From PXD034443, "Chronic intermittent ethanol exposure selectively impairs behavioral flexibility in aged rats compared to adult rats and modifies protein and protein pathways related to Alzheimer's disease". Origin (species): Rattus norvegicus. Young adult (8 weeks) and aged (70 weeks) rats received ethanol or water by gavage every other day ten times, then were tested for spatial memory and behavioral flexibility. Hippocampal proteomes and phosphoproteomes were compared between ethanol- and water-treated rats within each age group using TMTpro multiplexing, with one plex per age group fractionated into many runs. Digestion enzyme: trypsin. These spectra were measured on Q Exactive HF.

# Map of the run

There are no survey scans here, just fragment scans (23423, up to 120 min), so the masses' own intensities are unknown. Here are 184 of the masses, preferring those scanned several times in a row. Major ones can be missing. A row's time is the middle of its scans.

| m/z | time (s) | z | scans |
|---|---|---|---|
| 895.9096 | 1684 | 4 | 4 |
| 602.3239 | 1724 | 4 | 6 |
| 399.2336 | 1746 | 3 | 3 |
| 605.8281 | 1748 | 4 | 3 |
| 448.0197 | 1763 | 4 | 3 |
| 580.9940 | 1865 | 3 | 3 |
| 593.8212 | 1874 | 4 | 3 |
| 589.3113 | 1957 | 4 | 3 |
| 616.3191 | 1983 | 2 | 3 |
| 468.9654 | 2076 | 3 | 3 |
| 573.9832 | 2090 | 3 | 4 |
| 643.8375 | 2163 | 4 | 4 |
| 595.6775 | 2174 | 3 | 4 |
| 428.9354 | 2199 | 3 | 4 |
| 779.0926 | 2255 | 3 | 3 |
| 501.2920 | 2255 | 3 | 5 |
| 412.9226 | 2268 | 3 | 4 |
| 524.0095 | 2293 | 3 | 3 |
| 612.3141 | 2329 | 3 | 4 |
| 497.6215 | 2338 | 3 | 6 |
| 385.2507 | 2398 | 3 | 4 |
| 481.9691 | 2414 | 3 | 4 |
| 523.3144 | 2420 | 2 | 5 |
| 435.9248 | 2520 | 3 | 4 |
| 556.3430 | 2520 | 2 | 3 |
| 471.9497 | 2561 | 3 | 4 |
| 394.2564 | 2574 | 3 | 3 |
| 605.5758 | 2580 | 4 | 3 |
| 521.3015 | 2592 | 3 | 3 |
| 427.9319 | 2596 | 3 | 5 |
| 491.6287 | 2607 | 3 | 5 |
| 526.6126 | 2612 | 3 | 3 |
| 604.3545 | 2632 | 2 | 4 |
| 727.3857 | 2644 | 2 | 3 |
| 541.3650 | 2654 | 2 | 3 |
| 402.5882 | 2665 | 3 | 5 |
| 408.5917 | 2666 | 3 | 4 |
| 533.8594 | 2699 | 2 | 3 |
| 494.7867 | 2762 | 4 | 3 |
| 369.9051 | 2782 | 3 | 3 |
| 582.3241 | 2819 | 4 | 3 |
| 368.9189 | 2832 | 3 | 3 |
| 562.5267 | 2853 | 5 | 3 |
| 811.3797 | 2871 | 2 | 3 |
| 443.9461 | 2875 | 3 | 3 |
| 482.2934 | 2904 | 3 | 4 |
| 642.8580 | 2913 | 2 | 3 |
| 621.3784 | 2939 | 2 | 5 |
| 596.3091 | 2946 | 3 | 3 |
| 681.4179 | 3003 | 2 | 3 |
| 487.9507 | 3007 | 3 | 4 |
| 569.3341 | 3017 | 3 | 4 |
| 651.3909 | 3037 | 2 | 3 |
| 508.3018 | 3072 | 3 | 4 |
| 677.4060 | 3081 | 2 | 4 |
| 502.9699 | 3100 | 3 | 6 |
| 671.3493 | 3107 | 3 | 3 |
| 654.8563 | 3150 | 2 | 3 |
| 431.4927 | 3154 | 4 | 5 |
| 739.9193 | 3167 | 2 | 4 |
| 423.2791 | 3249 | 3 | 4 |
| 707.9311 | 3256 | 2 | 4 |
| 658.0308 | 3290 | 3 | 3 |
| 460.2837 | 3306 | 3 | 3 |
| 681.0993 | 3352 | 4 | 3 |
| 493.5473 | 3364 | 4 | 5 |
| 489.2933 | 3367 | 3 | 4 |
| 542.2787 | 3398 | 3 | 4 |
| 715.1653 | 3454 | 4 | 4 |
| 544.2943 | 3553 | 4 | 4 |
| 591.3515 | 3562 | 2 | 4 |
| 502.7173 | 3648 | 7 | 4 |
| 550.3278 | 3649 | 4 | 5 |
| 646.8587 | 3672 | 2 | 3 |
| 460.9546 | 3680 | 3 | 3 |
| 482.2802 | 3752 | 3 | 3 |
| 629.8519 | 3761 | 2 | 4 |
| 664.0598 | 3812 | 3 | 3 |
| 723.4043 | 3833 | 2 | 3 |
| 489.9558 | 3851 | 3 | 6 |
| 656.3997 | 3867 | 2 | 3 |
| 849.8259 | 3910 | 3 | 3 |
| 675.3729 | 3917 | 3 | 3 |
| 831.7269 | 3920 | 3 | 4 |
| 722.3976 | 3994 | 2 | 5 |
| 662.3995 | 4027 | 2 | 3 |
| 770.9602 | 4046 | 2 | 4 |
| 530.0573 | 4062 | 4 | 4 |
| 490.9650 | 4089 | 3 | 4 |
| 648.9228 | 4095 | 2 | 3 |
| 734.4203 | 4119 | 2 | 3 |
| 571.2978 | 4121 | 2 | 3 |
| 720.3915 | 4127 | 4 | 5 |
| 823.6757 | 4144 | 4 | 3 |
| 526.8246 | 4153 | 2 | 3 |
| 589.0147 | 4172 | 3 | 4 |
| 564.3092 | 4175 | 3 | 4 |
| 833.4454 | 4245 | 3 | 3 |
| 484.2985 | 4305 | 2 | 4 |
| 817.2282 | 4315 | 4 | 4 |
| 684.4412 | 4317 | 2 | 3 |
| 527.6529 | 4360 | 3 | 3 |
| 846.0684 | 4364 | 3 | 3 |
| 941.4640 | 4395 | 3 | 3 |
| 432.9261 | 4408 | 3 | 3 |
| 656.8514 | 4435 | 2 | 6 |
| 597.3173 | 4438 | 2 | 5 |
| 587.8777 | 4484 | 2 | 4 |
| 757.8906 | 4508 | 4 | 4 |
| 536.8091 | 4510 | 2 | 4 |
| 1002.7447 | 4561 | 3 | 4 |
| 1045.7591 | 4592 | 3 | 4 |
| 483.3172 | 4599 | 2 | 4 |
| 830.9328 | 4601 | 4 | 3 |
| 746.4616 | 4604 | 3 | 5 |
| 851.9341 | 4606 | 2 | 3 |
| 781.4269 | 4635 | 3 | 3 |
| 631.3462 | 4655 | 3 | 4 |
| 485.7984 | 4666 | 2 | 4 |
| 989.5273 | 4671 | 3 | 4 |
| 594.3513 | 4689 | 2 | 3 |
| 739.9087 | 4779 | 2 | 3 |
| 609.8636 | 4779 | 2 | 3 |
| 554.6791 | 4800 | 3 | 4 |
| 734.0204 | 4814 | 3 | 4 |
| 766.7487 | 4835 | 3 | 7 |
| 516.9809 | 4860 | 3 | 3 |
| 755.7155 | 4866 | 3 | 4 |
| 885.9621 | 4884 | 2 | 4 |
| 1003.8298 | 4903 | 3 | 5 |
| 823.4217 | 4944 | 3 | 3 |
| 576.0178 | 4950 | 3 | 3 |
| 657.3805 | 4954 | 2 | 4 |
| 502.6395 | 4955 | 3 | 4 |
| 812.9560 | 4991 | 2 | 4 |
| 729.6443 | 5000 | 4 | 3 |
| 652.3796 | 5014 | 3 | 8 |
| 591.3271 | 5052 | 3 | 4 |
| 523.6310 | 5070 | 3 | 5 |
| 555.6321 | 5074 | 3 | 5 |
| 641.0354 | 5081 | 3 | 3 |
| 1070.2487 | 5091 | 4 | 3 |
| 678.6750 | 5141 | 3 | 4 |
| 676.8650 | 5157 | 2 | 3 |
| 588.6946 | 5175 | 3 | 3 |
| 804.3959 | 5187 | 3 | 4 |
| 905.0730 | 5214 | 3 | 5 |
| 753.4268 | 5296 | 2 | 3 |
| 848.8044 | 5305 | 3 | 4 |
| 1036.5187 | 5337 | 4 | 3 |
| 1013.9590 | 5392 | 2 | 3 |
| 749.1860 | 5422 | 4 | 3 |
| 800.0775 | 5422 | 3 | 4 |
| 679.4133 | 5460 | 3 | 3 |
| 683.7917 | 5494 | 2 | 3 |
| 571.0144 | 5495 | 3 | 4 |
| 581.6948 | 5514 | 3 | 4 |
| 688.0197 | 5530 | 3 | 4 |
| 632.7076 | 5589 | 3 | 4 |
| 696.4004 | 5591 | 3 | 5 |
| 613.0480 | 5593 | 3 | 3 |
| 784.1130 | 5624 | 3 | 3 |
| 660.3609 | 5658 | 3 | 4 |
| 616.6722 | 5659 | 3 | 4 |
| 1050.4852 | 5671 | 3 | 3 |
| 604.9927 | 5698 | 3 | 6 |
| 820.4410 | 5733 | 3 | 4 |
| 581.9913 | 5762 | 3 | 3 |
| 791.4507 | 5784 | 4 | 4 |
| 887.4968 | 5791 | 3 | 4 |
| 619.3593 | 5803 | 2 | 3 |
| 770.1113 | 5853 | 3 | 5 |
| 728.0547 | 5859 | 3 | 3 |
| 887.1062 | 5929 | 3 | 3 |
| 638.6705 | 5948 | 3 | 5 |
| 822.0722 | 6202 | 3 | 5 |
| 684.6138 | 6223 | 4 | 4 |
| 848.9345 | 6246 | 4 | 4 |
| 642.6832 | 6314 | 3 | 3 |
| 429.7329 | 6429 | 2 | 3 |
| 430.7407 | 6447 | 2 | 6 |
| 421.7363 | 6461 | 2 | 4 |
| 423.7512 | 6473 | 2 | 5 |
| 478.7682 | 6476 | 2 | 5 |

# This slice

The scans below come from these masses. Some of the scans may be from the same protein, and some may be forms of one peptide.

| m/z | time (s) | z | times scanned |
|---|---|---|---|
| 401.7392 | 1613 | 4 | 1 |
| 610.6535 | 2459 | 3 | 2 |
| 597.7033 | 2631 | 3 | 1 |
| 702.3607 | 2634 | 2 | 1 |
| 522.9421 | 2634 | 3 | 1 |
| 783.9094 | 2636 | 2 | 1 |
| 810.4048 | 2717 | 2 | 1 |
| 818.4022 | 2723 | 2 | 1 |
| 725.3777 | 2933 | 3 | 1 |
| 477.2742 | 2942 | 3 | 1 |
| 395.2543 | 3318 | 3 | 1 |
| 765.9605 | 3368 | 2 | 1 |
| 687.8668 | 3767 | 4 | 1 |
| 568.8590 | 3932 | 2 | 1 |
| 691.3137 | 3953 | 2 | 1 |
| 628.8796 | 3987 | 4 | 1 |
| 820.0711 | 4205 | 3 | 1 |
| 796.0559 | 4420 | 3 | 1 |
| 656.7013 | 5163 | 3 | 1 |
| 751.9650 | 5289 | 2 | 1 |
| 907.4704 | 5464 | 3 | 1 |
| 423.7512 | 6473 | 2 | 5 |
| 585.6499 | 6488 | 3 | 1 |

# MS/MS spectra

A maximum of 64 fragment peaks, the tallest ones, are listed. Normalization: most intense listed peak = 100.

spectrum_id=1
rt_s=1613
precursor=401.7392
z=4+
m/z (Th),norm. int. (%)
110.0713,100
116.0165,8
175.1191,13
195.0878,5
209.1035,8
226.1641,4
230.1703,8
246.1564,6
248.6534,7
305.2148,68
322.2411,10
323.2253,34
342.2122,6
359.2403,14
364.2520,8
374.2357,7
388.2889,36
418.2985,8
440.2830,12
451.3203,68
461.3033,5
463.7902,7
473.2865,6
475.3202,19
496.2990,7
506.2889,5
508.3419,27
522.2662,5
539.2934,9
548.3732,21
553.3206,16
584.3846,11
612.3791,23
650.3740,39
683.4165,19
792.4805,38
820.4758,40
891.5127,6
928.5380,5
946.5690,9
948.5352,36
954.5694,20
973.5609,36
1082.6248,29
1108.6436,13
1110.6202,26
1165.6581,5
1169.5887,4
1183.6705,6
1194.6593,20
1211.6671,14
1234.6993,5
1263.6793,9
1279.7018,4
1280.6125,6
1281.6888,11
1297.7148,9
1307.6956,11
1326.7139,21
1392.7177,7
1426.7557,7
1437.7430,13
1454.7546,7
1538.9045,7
Identified fragments:
ion	m/z
y1 +R	175.1191
y2 +A	246.1564
y3 +L	359.2403
y4 +H	496.2990
y4^2+	248.6534
y5 +G	553.3206
y6 +P	650.3740
b2 +(+304.21)-C(+57.02)G	522.2662
b3 +K(+304.21)	954.5694
b5 +PG	1108.6436
y3-NH3	342.2122
imm H	110.0713
cleaved tag	305.2148
Possible peptides:
- (+304.21)-C(+57.02)GK(+304.21)PGHLAR: 0.99

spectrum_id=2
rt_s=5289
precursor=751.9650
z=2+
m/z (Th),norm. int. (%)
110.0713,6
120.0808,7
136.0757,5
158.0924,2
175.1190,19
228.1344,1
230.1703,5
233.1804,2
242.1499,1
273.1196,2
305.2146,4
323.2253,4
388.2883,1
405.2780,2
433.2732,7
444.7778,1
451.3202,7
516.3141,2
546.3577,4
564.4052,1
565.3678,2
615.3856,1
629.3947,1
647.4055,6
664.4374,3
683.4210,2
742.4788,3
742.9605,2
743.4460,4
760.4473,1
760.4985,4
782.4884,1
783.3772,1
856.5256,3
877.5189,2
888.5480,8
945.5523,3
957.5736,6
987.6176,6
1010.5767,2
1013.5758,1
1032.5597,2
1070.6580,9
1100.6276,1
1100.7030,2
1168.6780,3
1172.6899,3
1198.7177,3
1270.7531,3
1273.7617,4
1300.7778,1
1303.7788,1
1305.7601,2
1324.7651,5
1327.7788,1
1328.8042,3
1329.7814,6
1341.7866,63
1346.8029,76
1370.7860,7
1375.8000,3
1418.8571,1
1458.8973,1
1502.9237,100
Identified fragments:
ion	m/z
y1 +R	175.1190
y4 +LLD	516.3141
y5 +V	615.3856
y6 +Q	743.4460
y7 +I	856.5256
y8 +T	957.5736
y9 +L	1070.6580
b1 +(+304.21)-Q	433.2732
b2 +L	546.3577
b3 +T	647.4055
b5 +IQ	888.5480
b6 +V	987.6176
b7 +L	1100.7030
b9 +LD	1328.8042
y1-NH3	158.0924
y2-NH3	273.1196
b3-H2O	629.3947
b4-H2O	742.4788
a1	405.2780
prec-H2O^2+	742.9605
prec	1502.9237
cleaved tag	305.2146
Possible peptides:
- (+304.21)-QLTIQVLLDR: 0.99

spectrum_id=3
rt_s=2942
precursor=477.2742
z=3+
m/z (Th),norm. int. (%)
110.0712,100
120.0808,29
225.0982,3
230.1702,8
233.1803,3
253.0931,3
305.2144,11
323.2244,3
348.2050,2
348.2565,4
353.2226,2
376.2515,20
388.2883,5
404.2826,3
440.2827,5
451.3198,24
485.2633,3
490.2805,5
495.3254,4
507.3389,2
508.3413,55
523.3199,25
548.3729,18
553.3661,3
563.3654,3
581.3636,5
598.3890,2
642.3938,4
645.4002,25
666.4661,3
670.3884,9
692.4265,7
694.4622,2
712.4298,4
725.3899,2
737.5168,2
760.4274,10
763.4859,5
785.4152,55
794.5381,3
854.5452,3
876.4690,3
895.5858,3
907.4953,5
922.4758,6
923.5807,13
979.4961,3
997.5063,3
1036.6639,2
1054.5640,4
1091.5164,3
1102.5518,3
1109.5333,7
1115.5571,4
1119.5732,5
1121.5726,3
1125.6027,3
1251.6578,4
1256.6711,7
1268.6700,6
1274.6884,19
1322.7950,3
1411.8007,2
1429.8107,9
Identified fragments:
ion	m/z
y1 +K(+304.21)	451.3198
y2 +G	508.3413
y3 +H	645.4002
y4 +D	760.4274
y5 +F	907.4953
y6 +F	1054.5640
b1 +(+304.21)-A	376.2515
b2 +F	523.3199
b3 +F	670.3884
b4 +D	785.4152
b5 +H	922.4758
b6 +G	979.4961
a1	348.2565
a2	495.3254
a3	642.3938
prec	1429.8107
int(DH-CO)	225.0982
int(DH)	253.0931
imm H	110.0712
imm F	120.0808
cleaved tag	305.2144
Possible peptides:
- (+304.21)-AFFDHGK(+304.21): 0.99

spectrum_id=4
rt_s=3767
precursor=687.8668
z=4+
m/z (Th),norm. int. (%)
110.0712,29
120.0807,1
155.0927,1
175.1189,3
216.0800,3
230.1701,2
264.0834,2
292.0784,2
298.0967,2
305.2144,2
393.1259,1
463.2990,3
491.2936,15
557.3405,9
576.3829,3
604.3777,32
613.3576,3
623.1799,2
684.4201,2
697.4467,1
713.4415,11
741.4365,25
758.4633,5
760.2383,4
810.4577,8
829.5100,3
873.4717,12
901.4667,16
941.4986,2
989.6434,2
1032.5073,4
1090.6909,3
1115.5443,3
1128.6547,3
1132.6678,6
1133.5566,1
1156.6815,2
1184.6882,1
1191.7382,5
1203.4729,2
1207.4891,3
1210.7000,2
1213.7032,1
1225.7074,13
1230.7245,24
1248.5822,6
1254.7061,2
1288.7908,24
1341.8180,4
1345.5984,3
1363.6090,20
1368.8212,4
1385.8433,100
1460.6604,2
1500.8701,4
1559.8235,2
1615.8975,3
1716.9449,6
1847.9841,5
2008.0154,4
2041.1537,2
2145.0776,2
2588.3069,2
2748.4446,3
Identified fragments:
ion	m/z
y1 +R	175.1189
y5	557.3405
y6 +K(+304.21)	989.6434
y7 +T	1090.6909
y8 +T	1191.7382
y9 +P	1288.7908
y10 +P	1385.8433
y11 +D	1500.8701
y12 +D	1615.8975
y13 +T	1716.9449
y14 +M	1847.9841
y15 +C(+57.02)	2008.0154
y16 +H	2145.0776
b1 +(+304.21)-W	491.2936
b2 +L	604.3777
b3 +H	741.4365
b4 +C(+57.02)	901.4667
b5 +M	1032.5073
b6 +T	1133.5566
b7 +D	1248.5822
b8 +D	1363.6090
b9 +P	1460.6604
y10-NH3	1368.8212
y10-H2O^2+	684.4201
b6-H2O	1115.5443
b8-H2O	1345.5984
a1	463.2990
a2	576.3829
a3	713.4415
a4	873.4717
prec	2748.4446
int(C(+57.02)M-CO)	264.0834
int(C(+57.02)M)	292.0784
int(HC(+57.02))	298.0967
int(C(+57.02)MT)	393.1259
int(PPTTK(+304.21))	829.5100
imm H	110.0712
cleaved tag	305.2144
Possible peptides:
- (+304.21)-WLHC(+57.02)MTDDPPTTK(+304.21)PLTAR: 0.99

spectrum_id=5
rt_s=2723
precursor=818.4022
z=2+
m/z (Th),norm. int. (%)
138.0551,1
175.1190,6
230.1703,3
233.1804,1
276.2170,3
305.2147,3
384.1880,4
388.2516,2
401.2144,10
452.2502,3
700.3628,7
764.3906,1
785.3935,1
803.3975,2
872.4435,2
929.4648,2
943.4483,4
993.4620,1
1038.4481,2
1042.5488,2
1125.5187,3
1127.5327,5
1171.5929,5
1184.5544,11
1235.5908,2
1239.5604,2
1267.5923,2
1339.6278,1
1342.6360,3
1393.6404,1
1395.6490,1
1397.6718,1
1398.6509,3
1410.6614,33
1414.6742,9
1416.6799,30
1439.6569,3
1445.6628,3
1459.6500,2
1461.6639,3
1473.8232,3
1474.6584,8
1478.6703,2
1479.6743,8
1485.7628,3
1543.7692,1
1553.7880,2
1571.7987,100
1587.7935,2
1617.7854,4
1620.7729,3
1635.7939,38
Identified fragments:
ion	m/z
y1 +R	175.1190
y3 +PE	401.2144
y6 +GIE	700.3628
y9 +GGE	943.4483
y11 +PS	1127.5327
y12 +G	1184.5544
b1 +(+304.21)-M(+15.99)	452.2502
b8	993.4620
b10 +IE	1235.5908
y3-NH3	384.1880
b7-CH4SO	872.4435
b8-CH4SO	929.4648
b9-CH4SO	1042.5488
b10-CH4SO	1171.5929
prec	1635.7939
cleaved tag	305.2147
Possible peptides:
- (+304.21)-M(+15.99)GPSGGEGIEPER: 0.99

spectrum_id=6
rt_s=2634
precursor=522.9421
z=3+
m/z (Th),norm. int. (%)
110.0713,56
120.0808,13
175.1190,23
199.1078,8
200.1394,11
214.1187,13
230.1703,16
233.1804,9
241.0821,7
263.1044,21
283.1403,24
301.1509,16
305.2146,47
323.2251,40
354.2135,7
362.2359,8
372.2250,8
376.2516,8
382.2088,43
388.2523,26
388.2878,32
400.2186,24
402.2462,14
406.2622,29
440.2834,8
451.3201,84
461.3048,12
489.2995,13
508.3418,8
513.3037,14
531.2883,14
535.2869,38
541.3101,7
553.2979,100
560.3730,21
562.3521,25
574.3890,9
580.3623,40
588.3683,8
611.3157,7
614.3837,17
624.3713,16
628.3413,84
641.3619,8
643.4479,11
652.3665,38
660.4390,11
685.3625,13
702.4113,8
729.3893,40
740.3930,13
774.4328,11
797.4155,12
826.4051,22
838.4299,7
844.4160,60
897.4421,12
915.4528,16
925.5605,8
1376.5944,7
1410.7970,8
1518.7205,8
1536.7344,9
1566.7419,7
Identified fragments:
ion	m/z
y1 +R	175.1190
y3 +NL	402.2462
y4 +E	531.2883
y5 +P	628.3413
y6 +T	729.3893
y7 +D	844.4160
y8 +A	915.4528
b1 +(+304.21)-T	406.2622
b2 +M(+15.99)	553.2979
b3 +V	652.3665
b5 +AD	838.4299
y5-NH3	611.3157
y7-H2O	826.4051
y8-H2O	897.4421
b2-CH4SO	489.2995
b2-H2O	535.2869
b3-CH4SO	588.3683
b5-CH4SO	774.4328
a3	624.3713
cleaved tag	305.2146
Possible peptides:
- (+304.21)-TM(+15.99)VADTPENLR: 0.99

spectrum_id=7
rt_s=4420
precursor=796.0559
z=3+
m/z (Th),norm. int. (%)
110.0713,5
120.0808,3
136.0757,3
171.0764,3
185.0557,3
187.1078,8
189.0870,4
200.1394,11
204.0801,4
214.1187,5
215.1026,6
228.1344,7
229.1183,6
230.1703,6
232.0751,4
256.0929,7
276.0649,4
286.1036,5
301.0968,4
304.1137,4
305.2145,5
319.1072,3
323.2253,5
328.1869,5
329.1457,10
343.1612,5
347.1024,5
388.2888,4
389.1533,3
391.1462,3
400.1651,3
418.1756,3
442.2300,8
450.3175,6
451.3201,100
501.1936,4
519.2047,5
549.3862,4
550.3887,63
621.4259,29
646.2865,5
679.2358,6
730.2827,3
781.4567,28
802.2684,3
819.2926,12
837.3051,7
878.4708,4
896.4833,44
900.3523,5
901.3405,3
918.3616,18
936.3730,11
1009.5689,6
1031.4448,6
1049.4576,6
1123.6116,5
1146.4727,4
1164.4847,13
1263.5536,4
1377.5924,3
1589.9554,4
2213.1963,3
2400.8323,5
Identified fragments:
ion	m/z
y1 +K(+304.21)	451.3201
y2 +V	550.3887
y3 +A	621.4259
y4 +C(+57.02)	781.4567
y5 +D	896.4833
y6 +I	1009.5689
y7 +N	1123.6116
b2 +ST	189.0870
b3 +D	304.1137
b4 +S	391.1462
b5 +Q	519.2047
b6 +C(+57.02)	679.2358
b8 +GT	837.3051
b9 +V	936.3730
b10 +I	1049.4576
b11 +D	1164.4847
b12 +V	1263.5536
b13 +N	1377.5924
y5-H2O	878.4708
b2-H2O	171.0764
b3-H2O	286.1036
b5-H2O	501.1936
b8-H2O	819.2926
b9-H2O	918.3616
b10-H2O	1031.4448
b11-H2O	1146.4727
int(DV-CO)	187.1078
int(NI-CO)	200.1394
int(C(+57.02)A-CO)	204.0801
int(VN)	214.1187
int(DV)	215.1026
int(NI)	228.1344
int(ID)	229.1183
int(C(+57.02)A)	232.0751
int(DC(+57.02))	276.0649
int(C(+57.02)GT-H2O)	301.0968
int(C(+57.02)GT)	319.1072
int(VID)	328.1869
int(DVN)	329.1457
int(NID)	343.1612
int(DC(+57.02)A)	347.1024
int(C(+57.02)GTV)	418.1756
int(IDVN)	442.2300
cleaved tag	305.2145
Possible peptides:
- STDSQC(+57.02)GTVIDVNIDC(+57.02)AVK(+304.21): 0.99

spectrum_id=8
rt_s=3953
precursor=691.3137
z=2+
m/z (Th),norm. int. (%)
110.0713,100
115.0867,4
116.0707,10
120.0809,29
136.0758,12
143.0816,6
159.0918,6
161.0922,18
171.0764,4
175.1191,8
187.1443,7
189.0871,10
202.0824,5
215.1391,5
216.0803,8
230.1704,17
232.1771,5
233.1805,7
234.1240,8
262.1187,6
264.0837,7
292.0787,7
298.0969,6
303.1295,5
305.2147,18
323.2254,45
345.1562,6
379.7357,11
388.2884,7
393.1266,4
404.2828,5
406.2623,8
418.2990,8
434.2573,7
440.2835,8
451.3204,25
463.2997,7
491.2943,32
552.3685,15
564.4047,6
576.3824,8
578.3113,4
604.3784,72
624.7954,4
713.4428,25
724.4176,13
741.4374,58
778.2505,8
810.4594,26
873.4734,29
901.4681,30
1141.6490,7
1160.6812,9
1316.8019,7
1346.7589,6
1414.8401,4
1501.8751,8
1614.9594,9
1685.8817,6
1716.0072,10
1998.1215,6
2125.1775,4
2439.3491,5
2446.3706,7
Against scan 4, this peptide measures about 1366.83 Da lighter. Recurring here: that scan's b1, b2, b3 and b4. Shifted by that mass: that scan's y16 to 778.2505 (y6 here).
Identified fragments:
ion	m/z
y6	778.2505
b1 +(+304.21)-W	491.2943
b2 +L	604.3784
b3 +H	741.4374
b4 +C(+57.02)	901.4681
b7^2+ +MTD	624.7954
a1	463.2997
a2	576.3824
a3	713.4428
a4	873.4734
int(C(+57.02)MT)	393.1266
imm H	110.0713
imm W	159.0918
cleaved tag	305.2147
Possible peptides:
- (+304.21)-WLHC(+57.02)MTDD: 0.95

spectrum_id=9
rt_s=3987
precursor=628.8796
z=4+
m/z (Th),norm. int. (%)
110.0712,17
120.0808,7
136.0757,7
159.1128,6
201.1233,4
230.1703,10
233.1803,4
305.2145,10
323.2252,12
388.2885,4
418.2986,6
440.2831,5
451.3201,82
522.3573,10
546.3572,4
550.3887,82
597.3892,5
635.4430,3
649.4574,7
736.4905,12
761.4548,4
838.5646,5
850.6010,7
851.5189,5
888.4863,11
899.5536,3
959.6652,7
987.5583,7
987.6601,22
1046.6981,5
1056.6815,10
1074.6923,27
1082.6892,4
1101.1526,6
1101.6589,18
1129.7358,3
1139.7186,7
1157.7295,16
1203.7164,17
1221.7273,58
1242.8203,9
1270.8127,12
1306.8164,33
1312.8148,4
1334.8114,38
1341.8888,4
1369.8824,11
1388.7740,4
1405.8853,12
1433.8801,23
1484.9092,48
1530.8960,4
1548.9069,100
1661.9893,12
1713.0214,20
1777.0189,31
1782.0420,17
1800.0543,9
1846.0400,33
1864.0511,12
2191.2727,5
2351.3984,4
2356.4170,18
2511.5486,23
Identified fragments:
ion	m/z
y1 +K(+304.21)	451.3201
y2 +V	550.3887
y3 +V	649.4574
y4 +S	736.4905
y5 +D	851.5189
b2 +(+304.21)-K(+304.21)L	850.6010
b3 +H	987.6601
b4 +S	1074.6923
b5 +M(+15.99)	1221.7273
b6 +I	1334.8114
b7 +V	1433.8801
b8 +D	1548.9069
b9 +L	1661.9893
b10 +D	1777.0189
b11 +S	1864.0511
b4-H2O	1056.6815
b5-CH4SO	1157.7295
b5-H2O	1203.7164
b6-CH4SO	1270.8127
b7-CH4SO	1369.8824
b8-CH4SO	1484.9092
b8-H2O	1530.8960
b10-CH4SO	1713.0214
b11-CH4SO	1800.0543
b11-H2O	1846.0400
a3	959.6652
a4	1046.6981
a6	1306.8164
a7	1405.8853
imm H	110.0712
cleaved tag	305.2145
Possible peptides:
- (+304.21)-K(+304.21)LHSM(+15.99)IVDLDSVVK(+304.21): 0.98

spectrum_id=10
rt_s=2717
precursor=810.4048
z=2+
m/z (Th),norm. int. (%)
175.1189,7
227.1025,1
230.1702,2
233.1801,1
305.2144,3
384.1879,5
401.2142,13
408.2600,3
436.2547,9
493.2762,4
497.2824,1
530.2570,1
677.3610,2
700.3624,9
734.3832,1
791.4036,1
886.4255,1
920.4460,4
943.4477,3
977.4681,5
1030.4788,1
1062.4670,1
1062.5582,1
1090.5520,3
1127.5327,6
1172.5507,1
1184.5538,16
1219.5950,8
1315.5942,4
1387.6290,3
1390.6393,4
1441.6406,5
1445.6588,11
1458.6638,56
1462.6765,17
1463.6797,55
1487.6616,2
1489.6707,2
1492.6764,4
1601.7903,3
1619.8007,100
Relative to scan 5, the neutral mass is about 15.99 Da lighter. Recurring here: scan 5's y1, y3, y6, y9, y11 and y12. Moved by the same mass: that scan's b1 to 436.2547, b8 to 977.4681, b10 to 1219.5950.
Identified fragments:
ion	m/z
y1 +R	175.1189
y3 +PE	401.2142
y4 +E	530.2570
y6 +GI	700.3624
y8 +GE	886.4255
y9 +G	943.4477
y10 +S	1030.4788
y11 +P	1127.5327
y12 +G	1184.5538
b1 +(+304.21)-M	436.2547
b2 +G	493.2762
b4 +PS	677.3610
b5 +G	734.3832
b6 +G	791.4036
b7 +E	920.4460
b8 +G	977.4681
b9 +I	1090.5520
b10 +E	1219.5950
y3-NH3	384.1879
a1	408.2600
a9	1062.5582
prec	1619.8007
cleaved tag	305.2144
Possible peptides:
- (+304.21)-MGPSGGEGIEPER: 0.99

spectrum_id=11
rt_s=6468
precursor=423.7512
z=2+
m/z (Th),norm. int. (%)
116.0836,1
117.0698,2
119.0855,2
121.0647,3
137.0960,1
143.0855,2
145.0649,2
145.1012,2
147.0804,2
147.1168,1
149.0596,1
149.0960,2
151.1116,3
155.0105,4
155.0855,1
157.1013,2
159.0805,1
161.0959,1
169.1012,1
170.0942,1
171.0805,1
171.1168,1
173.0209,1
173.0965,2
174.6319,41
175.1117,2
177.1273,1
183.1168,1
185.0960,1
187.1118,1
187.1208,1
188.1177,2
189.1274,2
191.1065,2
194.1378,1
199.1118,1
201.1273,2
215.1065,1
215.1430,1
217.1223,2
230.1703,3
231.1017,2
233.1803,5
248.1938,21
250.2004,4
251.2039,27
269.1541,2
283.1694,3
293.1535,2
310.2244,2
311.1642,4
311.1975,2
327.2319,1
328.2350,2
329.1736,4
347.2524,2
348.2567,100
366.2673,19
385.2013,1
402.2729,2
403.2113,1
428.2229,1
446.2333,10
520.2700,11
Identified fragments: none made
Possible peptides: unidentified

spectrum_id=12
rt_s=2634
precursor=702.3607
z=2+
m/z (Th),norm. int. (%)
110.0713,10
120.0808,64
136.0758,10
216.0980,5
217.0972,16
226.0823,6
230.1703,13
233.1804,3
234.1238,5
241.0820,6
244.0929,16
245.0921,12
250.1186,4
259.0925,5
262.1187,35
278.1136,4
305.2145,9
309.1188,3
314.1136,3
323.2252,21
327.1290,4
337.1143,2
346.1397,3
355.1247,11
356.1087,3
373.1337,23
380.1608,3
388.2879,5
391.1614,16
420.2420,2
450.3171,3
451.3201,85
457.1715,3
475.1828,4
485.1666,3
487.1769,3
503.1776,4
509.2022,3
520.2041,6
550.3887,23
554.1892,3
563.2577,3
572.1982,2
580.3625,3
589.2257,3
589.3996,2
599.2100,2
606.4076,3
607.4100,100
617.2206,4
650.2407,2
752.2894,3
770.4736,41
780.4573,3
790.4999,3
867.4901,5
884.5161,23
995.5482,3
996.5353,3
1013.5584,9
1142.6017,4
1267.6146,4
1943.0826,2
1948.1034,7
Identified fragments:
ion	m/z
y1 +K(+304.21)	451.3201
y2 +V	550.3887
y3 +G	607.4100
y4 +Y	770.4736
y5 +N	884.5161
y6 +E	1013.5584
y7 +E	1142.6017
b2 +FN	262.1187
b3 +E	391.1614
b4 +E	520.2041
y3-H2O	589.3996
y5-NH3	867.4901
y6-H2O	995.5482
y6-NH3	996.5353
b2-NH3	245.0921
b4-NH3	503.1776
b5-NH3	617.2206
a2	234.1238
int(NE-CO)	216.0980
int(NE-H2O)	226.0823
int(EE-H2O)	241.0820
int(NE)	244.0929
int(NY-CO)	250.1186
int(EE)	259.0925
int(NY)	278.1136
int(NEE-H2O)	355.1247
int(NEE)	373.1337
int(NEEN)	487.1769
imm F	120.0808
imm Y	136.0758
cleaved tag	305.2145
Possible peptides:
- FNEENYGVK(+304.21): 0.99

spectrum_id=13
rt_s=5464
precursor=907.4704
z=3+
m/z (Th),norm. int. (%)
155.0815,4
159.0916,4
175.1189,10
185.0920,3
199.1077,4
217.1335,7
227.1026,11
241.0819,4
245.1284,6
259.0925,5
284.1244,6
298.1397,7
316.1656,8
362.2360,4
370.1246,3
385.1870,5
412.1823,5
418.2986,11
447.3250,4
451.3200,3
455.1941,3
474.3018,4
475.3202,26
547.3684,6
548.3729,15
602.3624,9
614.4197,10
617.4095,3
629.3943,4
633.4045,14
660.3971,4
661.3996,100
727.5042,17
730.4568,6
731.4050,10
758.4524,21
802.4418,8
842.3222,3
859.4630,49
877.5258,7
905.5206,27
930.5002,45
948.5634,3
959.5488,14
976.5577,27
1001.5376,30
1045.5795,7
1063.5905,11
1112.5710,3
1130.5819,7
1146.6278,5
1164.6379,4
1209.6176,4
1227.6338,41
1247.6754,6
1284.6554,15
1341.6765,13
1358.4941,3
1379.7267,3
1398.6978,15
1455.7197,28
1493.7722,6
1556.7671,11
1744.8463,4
Identified fragments:
ion	m/z
y1 +R	175.1189
y4 +SLV	474.3018
y5 +Q	602.3624
y6 +E	731.4050
y7 +A	802.4418
y8 +G	859.4630
y9 +A	930.5002
y10 +A	1001.5376
y11 +E	1130.5819
y12 +P	1227.6338
y13 +G	1284.6554
y14 +G	1341.6765
y15 +G	1398.6978
y16 +G	1455.7197
y17 +T	1556.7671
y19 +ST	1744.8463
b1 +(+304.21)-G	362.2360
b2 +L	475.3202
b3 +W	661.3996
b4 +P	758.4524
b5 +F	905.5206
b6 +A	976.5577
b7 +S	1063.5905
b8 +T	1164.6379
b11 +TGG	1379.7267
b13 +GG	1493.7722
y11-H2O	1112.5710
y12-H2O	1209.6176
b7-H2O	1045.5795
b8-H2O	1146.6278
b9-H2O	1247.6754
a2	447.3250
a3	633.4045
a4	730.4568
a5	877.5258
a6	948.5634
int(GP)	155.0815
int(PE-CO)	199.1077
int(PF-CO)	217.1335
int(PE)	227.1026
int(PF)	245.1284
int(GPE)	284.1244
int(PEA)	298.1397
int(PFA)	316.1656
imm W	159.0916
Possible peptides:
- (+304.21)-GLWPFASTTGGGGPEAAGAEQSLVR: 0.99

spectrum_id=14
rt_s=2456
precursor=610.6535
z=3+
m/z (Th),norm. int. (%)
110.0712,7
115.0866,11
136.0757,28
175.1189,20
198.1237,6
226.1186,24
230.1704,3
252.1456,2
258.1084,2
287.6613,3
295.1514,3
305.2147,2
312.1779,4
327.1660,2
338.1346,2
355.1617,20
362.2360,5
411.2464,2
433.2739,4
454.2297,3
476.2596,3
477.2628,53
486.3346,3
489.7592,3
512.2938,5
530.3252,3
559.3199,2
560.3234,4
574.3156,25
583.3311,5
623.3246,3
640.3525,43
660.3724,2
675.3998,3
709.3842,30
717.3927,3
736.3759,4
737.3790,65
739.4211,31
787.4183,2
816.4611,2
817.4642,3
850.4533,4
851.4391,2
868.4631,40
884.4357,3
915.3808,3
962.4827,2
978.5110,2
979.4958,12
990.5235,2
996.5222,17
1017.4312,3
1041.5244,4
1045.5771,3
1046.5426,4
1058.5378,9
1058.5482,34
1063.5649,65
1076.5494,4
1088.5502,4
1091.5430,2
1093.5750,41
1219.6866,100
Identified fragments:
ion	m/z
y1 +R	175.1189
y2 +H	312.1779
y3 +V	411.2464
y4 +T	512.2938
y5 +A	583.3311
y6 +G	640.3525
y7 +V	739.4211
y8 +E	868.4631
y9 +Q	996.5222
y10 +P	1093.5750
b1 +(+304.21)-G	362.2360
b2 +D	477.2628
b3 +P	574.3156
b4 +Y	737.3790
b6 +PQ	962.4827
b7 +E	1091.5430
y2-NH3	295.1514
y6-NH3	623.3246
y8-H2O	850.4533
y8-NH3	851.4391
y9-H2O	978.5110
y9-NH3	979.4958
y9-H2O^2+	489.7592
y10-NH3	1076.5494
a4	709.3842
int(PQ-CO)	198.1237
int(PQ)	226.1186
int(QE)	258.1084
int(PQE)	355.1617
int(PQEV)	454.2297
imm H	110.0712
imm Y	136.0757
cleaved tag	305.2147
Possible peptides:
- (+304.21)-GDPYPQEVGATVHR: 0.99

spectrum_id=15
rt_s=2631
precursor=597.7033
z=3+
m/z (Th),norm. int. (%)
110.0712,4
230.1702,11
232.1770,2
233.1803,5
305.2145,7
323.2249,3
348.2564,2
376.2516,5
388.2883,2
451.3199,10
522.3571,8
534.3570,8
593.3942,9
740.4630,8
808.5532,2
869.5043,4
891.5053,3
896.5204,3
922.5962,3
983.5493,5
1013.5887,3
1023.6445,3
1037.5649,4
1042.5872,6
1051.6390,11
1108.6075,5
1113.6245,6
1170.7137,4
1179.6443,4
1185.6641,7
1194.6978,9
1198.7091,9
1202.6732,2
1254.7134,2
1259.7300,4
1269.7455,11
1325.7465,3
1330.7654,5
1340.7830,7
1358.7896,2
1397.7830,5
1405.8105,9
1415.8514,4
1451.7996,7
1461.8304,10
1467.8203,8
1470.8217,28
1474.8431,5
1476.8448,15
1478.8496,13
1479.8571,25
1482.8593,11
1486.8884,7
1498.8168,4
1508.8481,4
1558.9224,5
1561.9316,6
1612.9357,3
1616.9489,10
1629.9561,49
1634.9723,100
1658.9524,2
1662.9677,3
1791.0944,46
Identified fragments:
ion	m/z
y1 +K(+304.21)	451.3199
y2 +A	522.3571
y3 +A	593.3942
y4 +F	740.4630
y5 +E	869.5043
y6 +N	983.5493
y7 +K(+304.21)	1415.8514
b1 +(+304.21)-A	376.2516
b2 +K(+304.21)	808.5532
b3 +N	922.5962
b4 +E	1051.6390
b5 +F	1198.7091
b6 +A	1269.7455
b7 +A	1340.7830
a1	348.2564
a4	1023.6445
a5	1170.7137
prec	1791.0944
cleaved tag	305.2145
Possible peptides:
- (+304.21)-AK(+304.21)NEFAAK(+304.21): 0.99

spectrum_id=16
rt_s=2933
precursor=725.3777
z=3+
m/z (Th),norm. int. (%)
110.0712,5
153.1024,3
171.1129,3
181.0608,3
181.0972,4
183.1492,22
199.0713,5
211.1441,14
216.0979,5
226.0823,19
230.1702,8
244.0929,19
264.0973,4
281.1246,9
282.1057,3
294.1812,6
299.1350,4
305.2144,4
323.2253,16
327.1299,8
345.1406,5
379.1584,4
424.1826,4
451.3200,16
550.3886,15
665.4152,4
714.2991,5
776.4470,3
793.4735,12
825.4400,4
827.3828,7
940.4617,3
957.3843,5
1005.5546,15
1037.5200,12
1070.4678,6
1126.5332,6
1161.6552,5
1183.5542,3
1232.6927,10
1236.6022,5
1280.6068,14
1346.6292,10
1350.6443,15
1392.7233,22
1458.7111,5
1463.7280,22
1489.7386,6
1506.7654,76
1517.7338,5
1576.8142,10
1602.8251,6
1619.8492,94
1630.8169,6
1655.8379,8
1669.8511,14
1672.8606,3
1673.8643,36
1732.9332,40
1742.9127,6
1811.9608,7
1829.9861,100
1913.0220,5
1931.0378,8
Identified fragments:
ion	m/z
y1 +K(+304.21)	451.3200
y2 +V	550.3886
y3 +D	665.4152
y4 +Q	793.4735
y6 +PD	1005.5546
y7 +R	1161.6552
y8 +A	1232.6927
y9 +C(+57.02)	1392.7233
y10 +N	1506.7654
y11 +L	1619.8492
y12 +L	1732.9332
y13 +P	1829.9861
y14 +T	1931.0378
b2 +EN	244.0929
b3 +T	345.1406
y4-NH3	776.4470
y10-NH3	1489.7386
y11-NH3	1602.8251
y13-H2O	1811.9608
y14-H2O	1913.0220
b2-H2O	226.0823
b3-H2O	327.1299
b4-H2O	424.1826
a2	216.0979
int(PL-CO)	183.1492
int(PL)	211.1441
cleaved tag	305.2144
Possible peptides:
- ENTPLLNC(+57.02)ARPDQDVK(+304.21): 0.99

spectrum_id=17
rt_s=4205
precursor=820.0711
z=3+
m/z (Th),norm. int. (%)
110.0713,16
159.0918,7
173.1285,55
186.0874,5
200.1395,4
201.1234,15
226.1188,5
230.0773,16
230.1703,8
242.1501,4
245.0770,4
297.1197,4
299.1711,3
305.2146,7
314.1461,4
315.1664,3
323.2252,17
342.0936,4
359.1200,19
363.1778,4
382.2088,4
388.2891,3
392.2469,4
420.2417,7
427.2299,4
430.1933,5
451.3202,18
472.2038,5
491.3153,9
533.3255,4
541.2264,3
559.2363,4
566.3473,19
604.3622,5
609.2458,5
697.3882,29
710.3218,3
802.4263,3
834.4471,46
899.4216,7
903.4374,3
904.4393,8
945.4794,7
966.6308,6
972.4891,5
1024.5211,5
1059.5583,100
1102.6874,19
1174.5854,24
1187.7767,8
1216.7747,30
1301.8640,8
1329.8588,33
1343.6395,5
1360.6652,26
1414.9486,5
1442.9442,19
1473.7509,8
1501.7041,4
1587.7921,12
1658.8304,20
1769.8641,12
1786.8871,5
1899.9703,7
Identified fragments:
ion	m/z
y1 +K(+304.21)	451.3202
y2 +D	566.3473
y3 +M	697.3882
y4 +H	834.4471
y6 +PQ	1059.5583
y7 +D	1174.5854
y8 +W	1360.6652
y9 +I	1473.7509
y10 +N	1587.7921
y11 +A	1658.8304
y12 +Q	1786.8871
y13 +L	1899.9703
b2 +TV	201.1234
b3 +N	315.1664
b4 +D	430.1933
b5 +E	559.2363
y5-NH3	945.4794
y8-NH3	1343.6395
y12-NH3	1769.8641
b5-H2O	541.2264
a2	173.1285
int(AN)	186.0874
int(PQ)	226.1188
int(ND)	230.0773
int(LQ)	242.1501
int(DE)	245.0770
int(ANI)	299.1711
int(QAN)	314.1461
int(NDE)	359.1200
int(PQH)	363.1778
int(LQAN)	427.2299
int(NDEL)	472.2038
int(PQHMD)	609.2458
imm H	110.0713
imm W	159.0918
cleaved tag	305.2146
Possible peptides:
- TVNDELQANIWDPQHMDK(+304.21): 0.99

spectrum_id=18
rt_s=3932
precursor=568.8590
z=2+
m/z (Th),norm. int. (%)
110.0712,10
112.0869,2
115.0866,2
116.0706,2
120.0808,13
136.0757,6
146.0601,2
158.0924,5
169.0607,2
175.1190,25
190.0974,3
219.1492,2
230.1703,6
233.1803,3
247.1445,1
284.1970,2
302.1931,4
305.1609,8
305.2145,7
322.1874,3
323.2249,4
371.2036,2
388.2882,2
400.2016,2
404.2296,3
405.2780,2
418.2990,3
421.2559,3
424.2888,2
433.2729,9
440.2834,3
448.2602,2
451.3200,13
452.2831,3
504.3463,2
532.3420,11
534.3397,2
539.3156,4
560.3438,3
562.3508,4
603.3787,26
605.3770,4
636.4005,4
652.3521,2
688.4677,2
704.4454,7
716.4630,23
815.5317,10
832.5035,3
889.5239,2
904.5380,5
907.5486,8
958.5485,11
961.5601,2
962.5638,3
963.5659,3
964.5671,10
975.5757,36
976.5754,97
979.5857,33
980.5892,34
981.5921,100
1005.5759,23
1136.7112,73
Identified fragments:
ion	m/z
y1 +R	175.1190
y2 +F	322.1874
y3 +V	421.2559
y4 +I	534.3397
y5 +A	605.3770
y6 +V	704.4454
b1 +(+304.21)-Q	433.2729
b2 +V	532.3420
b3 +A	603.3787
b4 +I	716.4630
b5 +V	815.5317
y1-NH3	158.0924
y2-NH3	305.1609
y3-NH3	404.2296
a1	405.2780
a2	504.3463
a4	688.4677
prec-NH3^2+	560.3438
prec	1136.7112
int(VAI)	284.1970
imm R-NH3	112.0869
imm F	120.0808
cleaved tag	305.2145
Possible peptides:
- (+304.21)-QVAIVFR: 0.99

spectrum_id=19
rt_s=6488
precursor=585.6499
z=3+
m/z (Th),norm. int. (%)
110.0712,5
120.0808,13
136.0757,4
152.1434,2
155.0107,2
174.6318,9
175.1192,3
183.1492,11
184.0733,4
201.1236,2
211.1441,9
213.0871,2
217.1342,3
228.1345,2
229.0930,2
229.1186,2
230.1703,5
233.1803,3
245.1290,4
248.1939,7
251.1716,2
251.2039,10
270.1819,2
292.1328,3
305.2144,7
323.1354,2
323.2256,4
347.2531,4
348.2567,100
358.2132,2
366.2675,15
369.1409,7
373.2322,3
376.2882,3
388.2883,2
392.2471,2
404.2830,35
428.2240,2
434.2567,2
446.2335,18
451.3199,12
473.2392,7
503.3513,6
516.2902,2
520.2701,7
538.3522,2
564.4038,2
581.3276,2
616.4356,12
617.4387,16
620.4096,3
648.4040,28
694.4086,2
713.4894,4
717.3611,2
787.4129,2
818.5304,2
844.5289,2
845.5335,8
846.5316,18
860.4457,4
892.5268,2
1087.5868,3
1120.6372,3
Identified fragments:
ion	m/z
y2 +C(+57.02)I	292.1328
b1 +(+304.21)-V	404.2830
b3 +PF	648.4040
b5 +PF	892.5268
b7 +LD	1120.6372
a1	376.2882
a3	620.4096
imm F	120.0808
cleaved tag	305.2144
Possible peptides:
- (+304.21)-VPFPFLDIETC(+57.02)I: 0.90

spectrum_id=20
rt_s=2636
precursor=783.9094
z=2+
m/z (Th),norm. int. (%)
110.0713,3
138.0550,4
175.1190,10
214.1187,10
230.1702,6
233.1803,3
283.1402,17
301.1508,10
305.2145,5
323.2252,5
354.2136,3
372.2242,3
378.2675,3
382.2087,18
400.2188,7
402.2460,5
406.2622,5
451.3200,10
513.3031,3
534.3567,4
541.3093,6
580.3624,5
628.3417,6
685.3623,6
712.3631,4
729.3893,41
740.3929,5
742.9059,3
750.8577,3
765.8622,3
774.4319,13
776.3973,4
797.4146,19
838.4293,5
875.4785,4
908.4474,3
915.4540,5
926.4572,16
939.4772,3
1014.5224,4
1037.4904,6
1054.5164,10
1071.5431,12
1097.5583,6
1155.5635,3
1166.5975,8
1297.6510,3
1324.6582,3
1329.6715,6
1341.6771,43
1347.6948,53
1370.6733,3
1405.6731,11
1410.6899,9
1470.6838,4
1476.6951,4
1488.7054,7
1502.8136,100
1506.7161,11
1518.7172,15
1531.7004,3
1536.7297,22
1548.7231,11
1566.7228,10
Same neutral mass as scan 6, at another charge and at about the same time. Recurring here: that scan's b1, b5, y1, y3, y5, y6 and y8.
Identified fragments:
ion	m/z
y1 +R	175.1190
y3 +NL	402.2460
y5 +PE	628.3417
y6 +T	729.3893
y8 +AD	915.4540
y9 +V	1014.5224
b1 +(+304.21)-T	406.2622
b5	838.4293
b6 +T	939.4772
y6-NH3	712.3631
y10-CH4SO	1097.5583
b5-CH4SO	774.4319
b6-CH4SO	875.4785
a1	378.2675
cleaved tag	305.2145
Possible peptides:
- (+304.21)-TM(+15.99)VADTPENLR: 0.90

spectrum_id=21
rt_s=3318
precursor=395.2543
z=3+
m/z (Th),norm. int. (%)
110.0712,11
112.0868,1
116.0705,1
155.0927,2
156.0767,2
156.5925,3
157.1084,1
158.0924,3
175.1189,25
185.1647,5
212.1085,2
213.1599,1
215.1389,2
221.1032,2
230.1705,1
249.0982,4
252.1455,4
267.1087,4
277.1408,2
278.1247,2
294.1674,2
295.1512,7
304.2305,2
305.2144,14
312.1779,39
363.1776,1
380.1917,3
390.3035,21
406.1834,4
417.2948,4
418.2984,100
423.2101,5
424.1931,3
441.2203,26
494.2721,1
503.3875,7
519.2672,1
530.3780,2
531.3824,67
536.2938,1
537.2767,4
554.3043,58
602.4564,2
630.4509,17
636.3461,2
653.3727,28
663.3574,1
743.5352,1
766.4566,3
Identified fragments:
ion	m/z
y1 +R	175.1189
y2 +H	312.1779
y2^2+	156.5925
y3 +E	441.2203
y4 +L	554.3043
y5 +V	653.3727
y6 +I	766.4566
b1 +(+304.21)-L	418.2984
b2 +I	531.3824
b3 +V	630.4509
b4 +L	743.5352
y1-H2O	157.1084
y1-NH3	158.0924
y2-H2O	294.1674
y2-NH3	295.1512
y3-H2O	423.2101
y3-NH3	424.1931
y3-H2O^2+	212.1085
y4-H2O	536.2938
y4-NH3	537.2767
y5-NH3	636.3461
a1	390.3035
a2	503.3875
a3	602.4564
int(IV-CO)	185.1647
int(IV)	213.1599
int(EH-H2O)	249.0982
int(EH)	267.1087
int(LEH)	380.1917
imm H	110.0712
imm R-NH3	112.0868
cleaved tag	305.2144
Possible peptides:
- (+304.21)-LIVLEHR: 0.99

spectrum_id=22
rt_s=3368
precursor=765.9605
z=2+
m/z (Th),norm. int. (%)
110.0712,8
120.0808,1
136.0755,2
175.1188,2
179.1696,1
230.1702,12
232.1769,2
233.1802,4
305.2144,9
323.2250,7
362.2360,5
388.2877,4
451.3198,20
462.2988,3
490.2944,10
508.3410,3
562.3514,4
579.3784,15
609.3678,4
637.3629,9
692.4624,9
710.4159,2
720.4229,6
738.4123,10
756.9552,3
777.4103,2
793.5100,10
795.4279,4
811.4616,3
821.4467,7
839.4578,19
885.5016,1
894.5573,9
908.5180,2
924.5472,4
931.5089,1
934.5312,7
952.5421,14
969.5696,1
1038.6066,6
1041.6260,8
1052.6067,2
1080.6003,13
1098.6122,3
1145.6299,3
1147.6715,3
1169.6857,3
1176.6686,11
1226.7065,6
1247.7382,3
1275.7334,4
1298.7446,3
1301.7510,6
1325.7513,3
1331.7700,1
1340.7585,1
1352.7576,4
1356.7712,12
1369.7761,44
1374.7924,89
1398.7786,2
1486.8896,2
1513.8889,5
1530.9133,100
Identified fragments:
ion	m/z
y1 +K(+304.21)	451.3198
y2 +Q	579.3784
y3 +I	692.4624
y4 +T	793.5100
y5 +T	894.5573
y6 +F	1041.6260
y7 +Q	1169.6857
b1 +(+304.21)-G	362.2360
b2 +Q	490.2944
b3 +F	637.3629
b4 +T	738.4123
b5 +T	839.4578
b6 +I	952.5421
b7 +Q	1080.6003
y2-NH3	562.3514
b5-H2O	821.4467
b6-H2O	934.5312
a2	462.2988
a3	609.3678
a4	710.4159
a5	811.4616
a6	924.5472
a7	1052.6067
prec-H2O^2+	756.9552
prec	1530.9133
imm F	120.0808
cleaved tag	305.2144
Possible peptides:
- (+304.21)-GQFTTIQK(+304.21): 0.99

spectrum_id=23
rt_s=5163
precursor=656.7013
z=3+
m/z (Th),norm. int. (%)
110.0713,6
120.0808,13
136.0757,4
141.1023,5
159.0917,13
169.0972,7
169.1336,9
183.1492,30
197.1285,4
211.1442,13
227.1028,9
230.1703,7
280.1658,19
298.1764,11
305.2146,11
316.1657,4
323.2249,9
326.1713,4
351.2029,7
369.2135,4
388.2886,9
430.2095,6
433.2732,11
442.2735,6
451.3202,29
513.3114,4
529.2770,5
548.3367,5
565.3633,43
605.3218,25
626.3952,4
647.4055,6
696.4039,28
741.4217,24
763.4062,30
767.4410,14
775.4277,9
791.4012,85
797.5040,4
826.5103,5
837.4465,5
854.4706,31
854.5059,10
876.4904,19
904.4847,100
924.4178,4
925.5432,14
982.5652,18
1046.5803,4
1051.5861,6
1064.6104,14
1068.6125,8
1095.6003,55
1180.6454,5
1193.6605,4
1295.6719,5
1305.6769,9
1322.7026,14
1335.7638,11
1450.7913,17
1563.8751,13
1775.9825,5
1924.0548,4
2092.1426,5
Identified fragments:
ion	m/z
y1 +K(+304.21)	451.3202
y2 +N	565.3633
y3 +M	696.4039
y4 +A	767.4410
y5 +S	854.4706
y7 +PI	1064.6104
b1 +(+304.21)-Q	433.2732
b3 +N(+0.98)G	605.3218
b4 +W	791.4012
b5 +L	904.4847
y2-NH3	548.3367
y5-NH3	837.4465
a4	763.4062
a5	876.4904
int(LP-CO)	183.1492
int(LP)	211.1442
int(PIS-H2O)	280.1658
int(PIS)	298.1764
int(PISA)	369.2135
imm W	159.0917
cleaved tag	305.2146
Possible peptides:
- (+304.21)-QN(+0.98)GWLPISAMNK(+304.21): 0.98

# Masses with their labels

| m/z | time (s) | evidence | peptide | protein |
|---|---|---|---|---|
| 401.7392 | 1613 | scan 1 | (+304.21)-C(+57.02)GK(+304.21)PGHLAR | Cnbp |
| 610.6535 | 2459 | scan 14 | (+304.21)-GDPYPQEVGATVHR | Fech |
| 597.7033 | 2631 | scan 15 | (+304.21)-AK(+304.21)NEFAAK(+304.21) | Vps16 |
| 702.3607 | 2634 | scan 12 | FNEENYGVK(+304.21) | Atxn2l |
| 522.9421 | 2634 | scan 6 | (+304.21)-TM(+15.99)VADTPENLR | Lasp1 |
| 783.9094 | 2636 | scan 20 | (+304.21)-TM(+15.99)VADTPENLR | Lasp1 |
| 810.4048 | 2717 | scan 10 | (+304.21)-MGPSGGEGIEPER | Lasp1 |
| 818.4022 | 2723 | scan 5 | (+304.21)-M(+15.99)GPSGGEGIEPER | Lasp1 |
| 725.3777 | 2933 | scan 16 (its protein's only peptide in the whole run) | ENTPLLNC(+57.02)ARPDQDVK(+304.21) | Efnb2 (rests on one peptide) |
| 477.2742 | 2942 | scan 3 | (+304.21)-AFFDHGK(+304.21) | Prorp |
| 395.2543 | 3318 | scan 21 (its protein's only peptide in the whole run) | (+304.21)-LIVLEHR | Dop1a (rests on one peptide) |
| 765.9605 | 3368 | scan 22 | (+304.21)-GQFTTIQK(+304.21) | Prorp |
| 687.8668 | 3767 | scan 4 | (+304.21)-WLHC(+57.02)MTDDPPTTK(+304.21)PLTAR | Ndufa12 |
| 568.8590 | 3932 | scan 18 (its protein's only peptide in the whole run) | (+304.21)-QVAIVFR | Rela (rests on one peptide) |
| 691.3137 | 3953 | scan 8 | (+304.21)-WLHC(+57.02)MTDD | Ndufa12 |
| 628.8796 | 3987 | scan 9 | (+304.21)-K(+304.21)LHSM(+15.99)IVDLDSVVK(+304.21) | Immt |
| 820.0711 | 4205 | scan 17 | TVNDELQANIWDPQHMDK(+304.21) | Efr3b |
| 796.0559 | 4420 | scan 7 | STDSQC(+57.02)GTVIDVNIDC(+57.02)AVK(+304.21) | Ube2o |
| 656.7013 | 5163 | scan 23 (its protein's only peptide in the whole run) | (+304.21)-QN(+0.98)GWLPISAMNK(+304.21) | Ndufv2 (rests on one peptide) |
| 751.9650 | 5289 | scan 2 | (+304.21)-QLTIQVLLDR | Vps16 |
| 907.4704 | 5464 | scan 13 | (+304.21)-GLWPFASTTGGGGPEAAGAEQSLVR | Tusc2 |
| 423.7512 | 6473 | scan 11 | unlabelled | - |
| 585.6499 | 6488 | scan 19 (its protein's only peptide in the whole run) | (+304.21)-VPFPFLDIETC(+57.02)I | Amino acid transporter (Q91ZA9) (rests on one peptide) |

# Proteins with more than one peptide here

- Scans 2 and 15: 2 peptides of Vacuolar protein sorting-associated protein 16 homolog (Vps16, A6HQ90). These scans cover residues 447-456 and 661-668 of its 839 residues.
- Scans 3 and 22: 2 peptides of Mitochondrial ribonuclease P catalytic subunit (Prorp, B5DF07). These scans cover residues 284-290 and 337-344 of its 587 residues.
- Scans 4 and 8: 2 peptides of NADH dehydrogenase [ubiquinone] 1 alpha subcomplex subunit 12 (Ndufa12, F1LXA0). These scans cover residues 93-110 of its 149 residues.
- Scans 5, 6, 10 and 20: 2 peptides of LIM and SH3 domain protein 1 (Lasp1, Q99MZ8). These scans cover residues 63-73 and 131-143 of its 263 residues.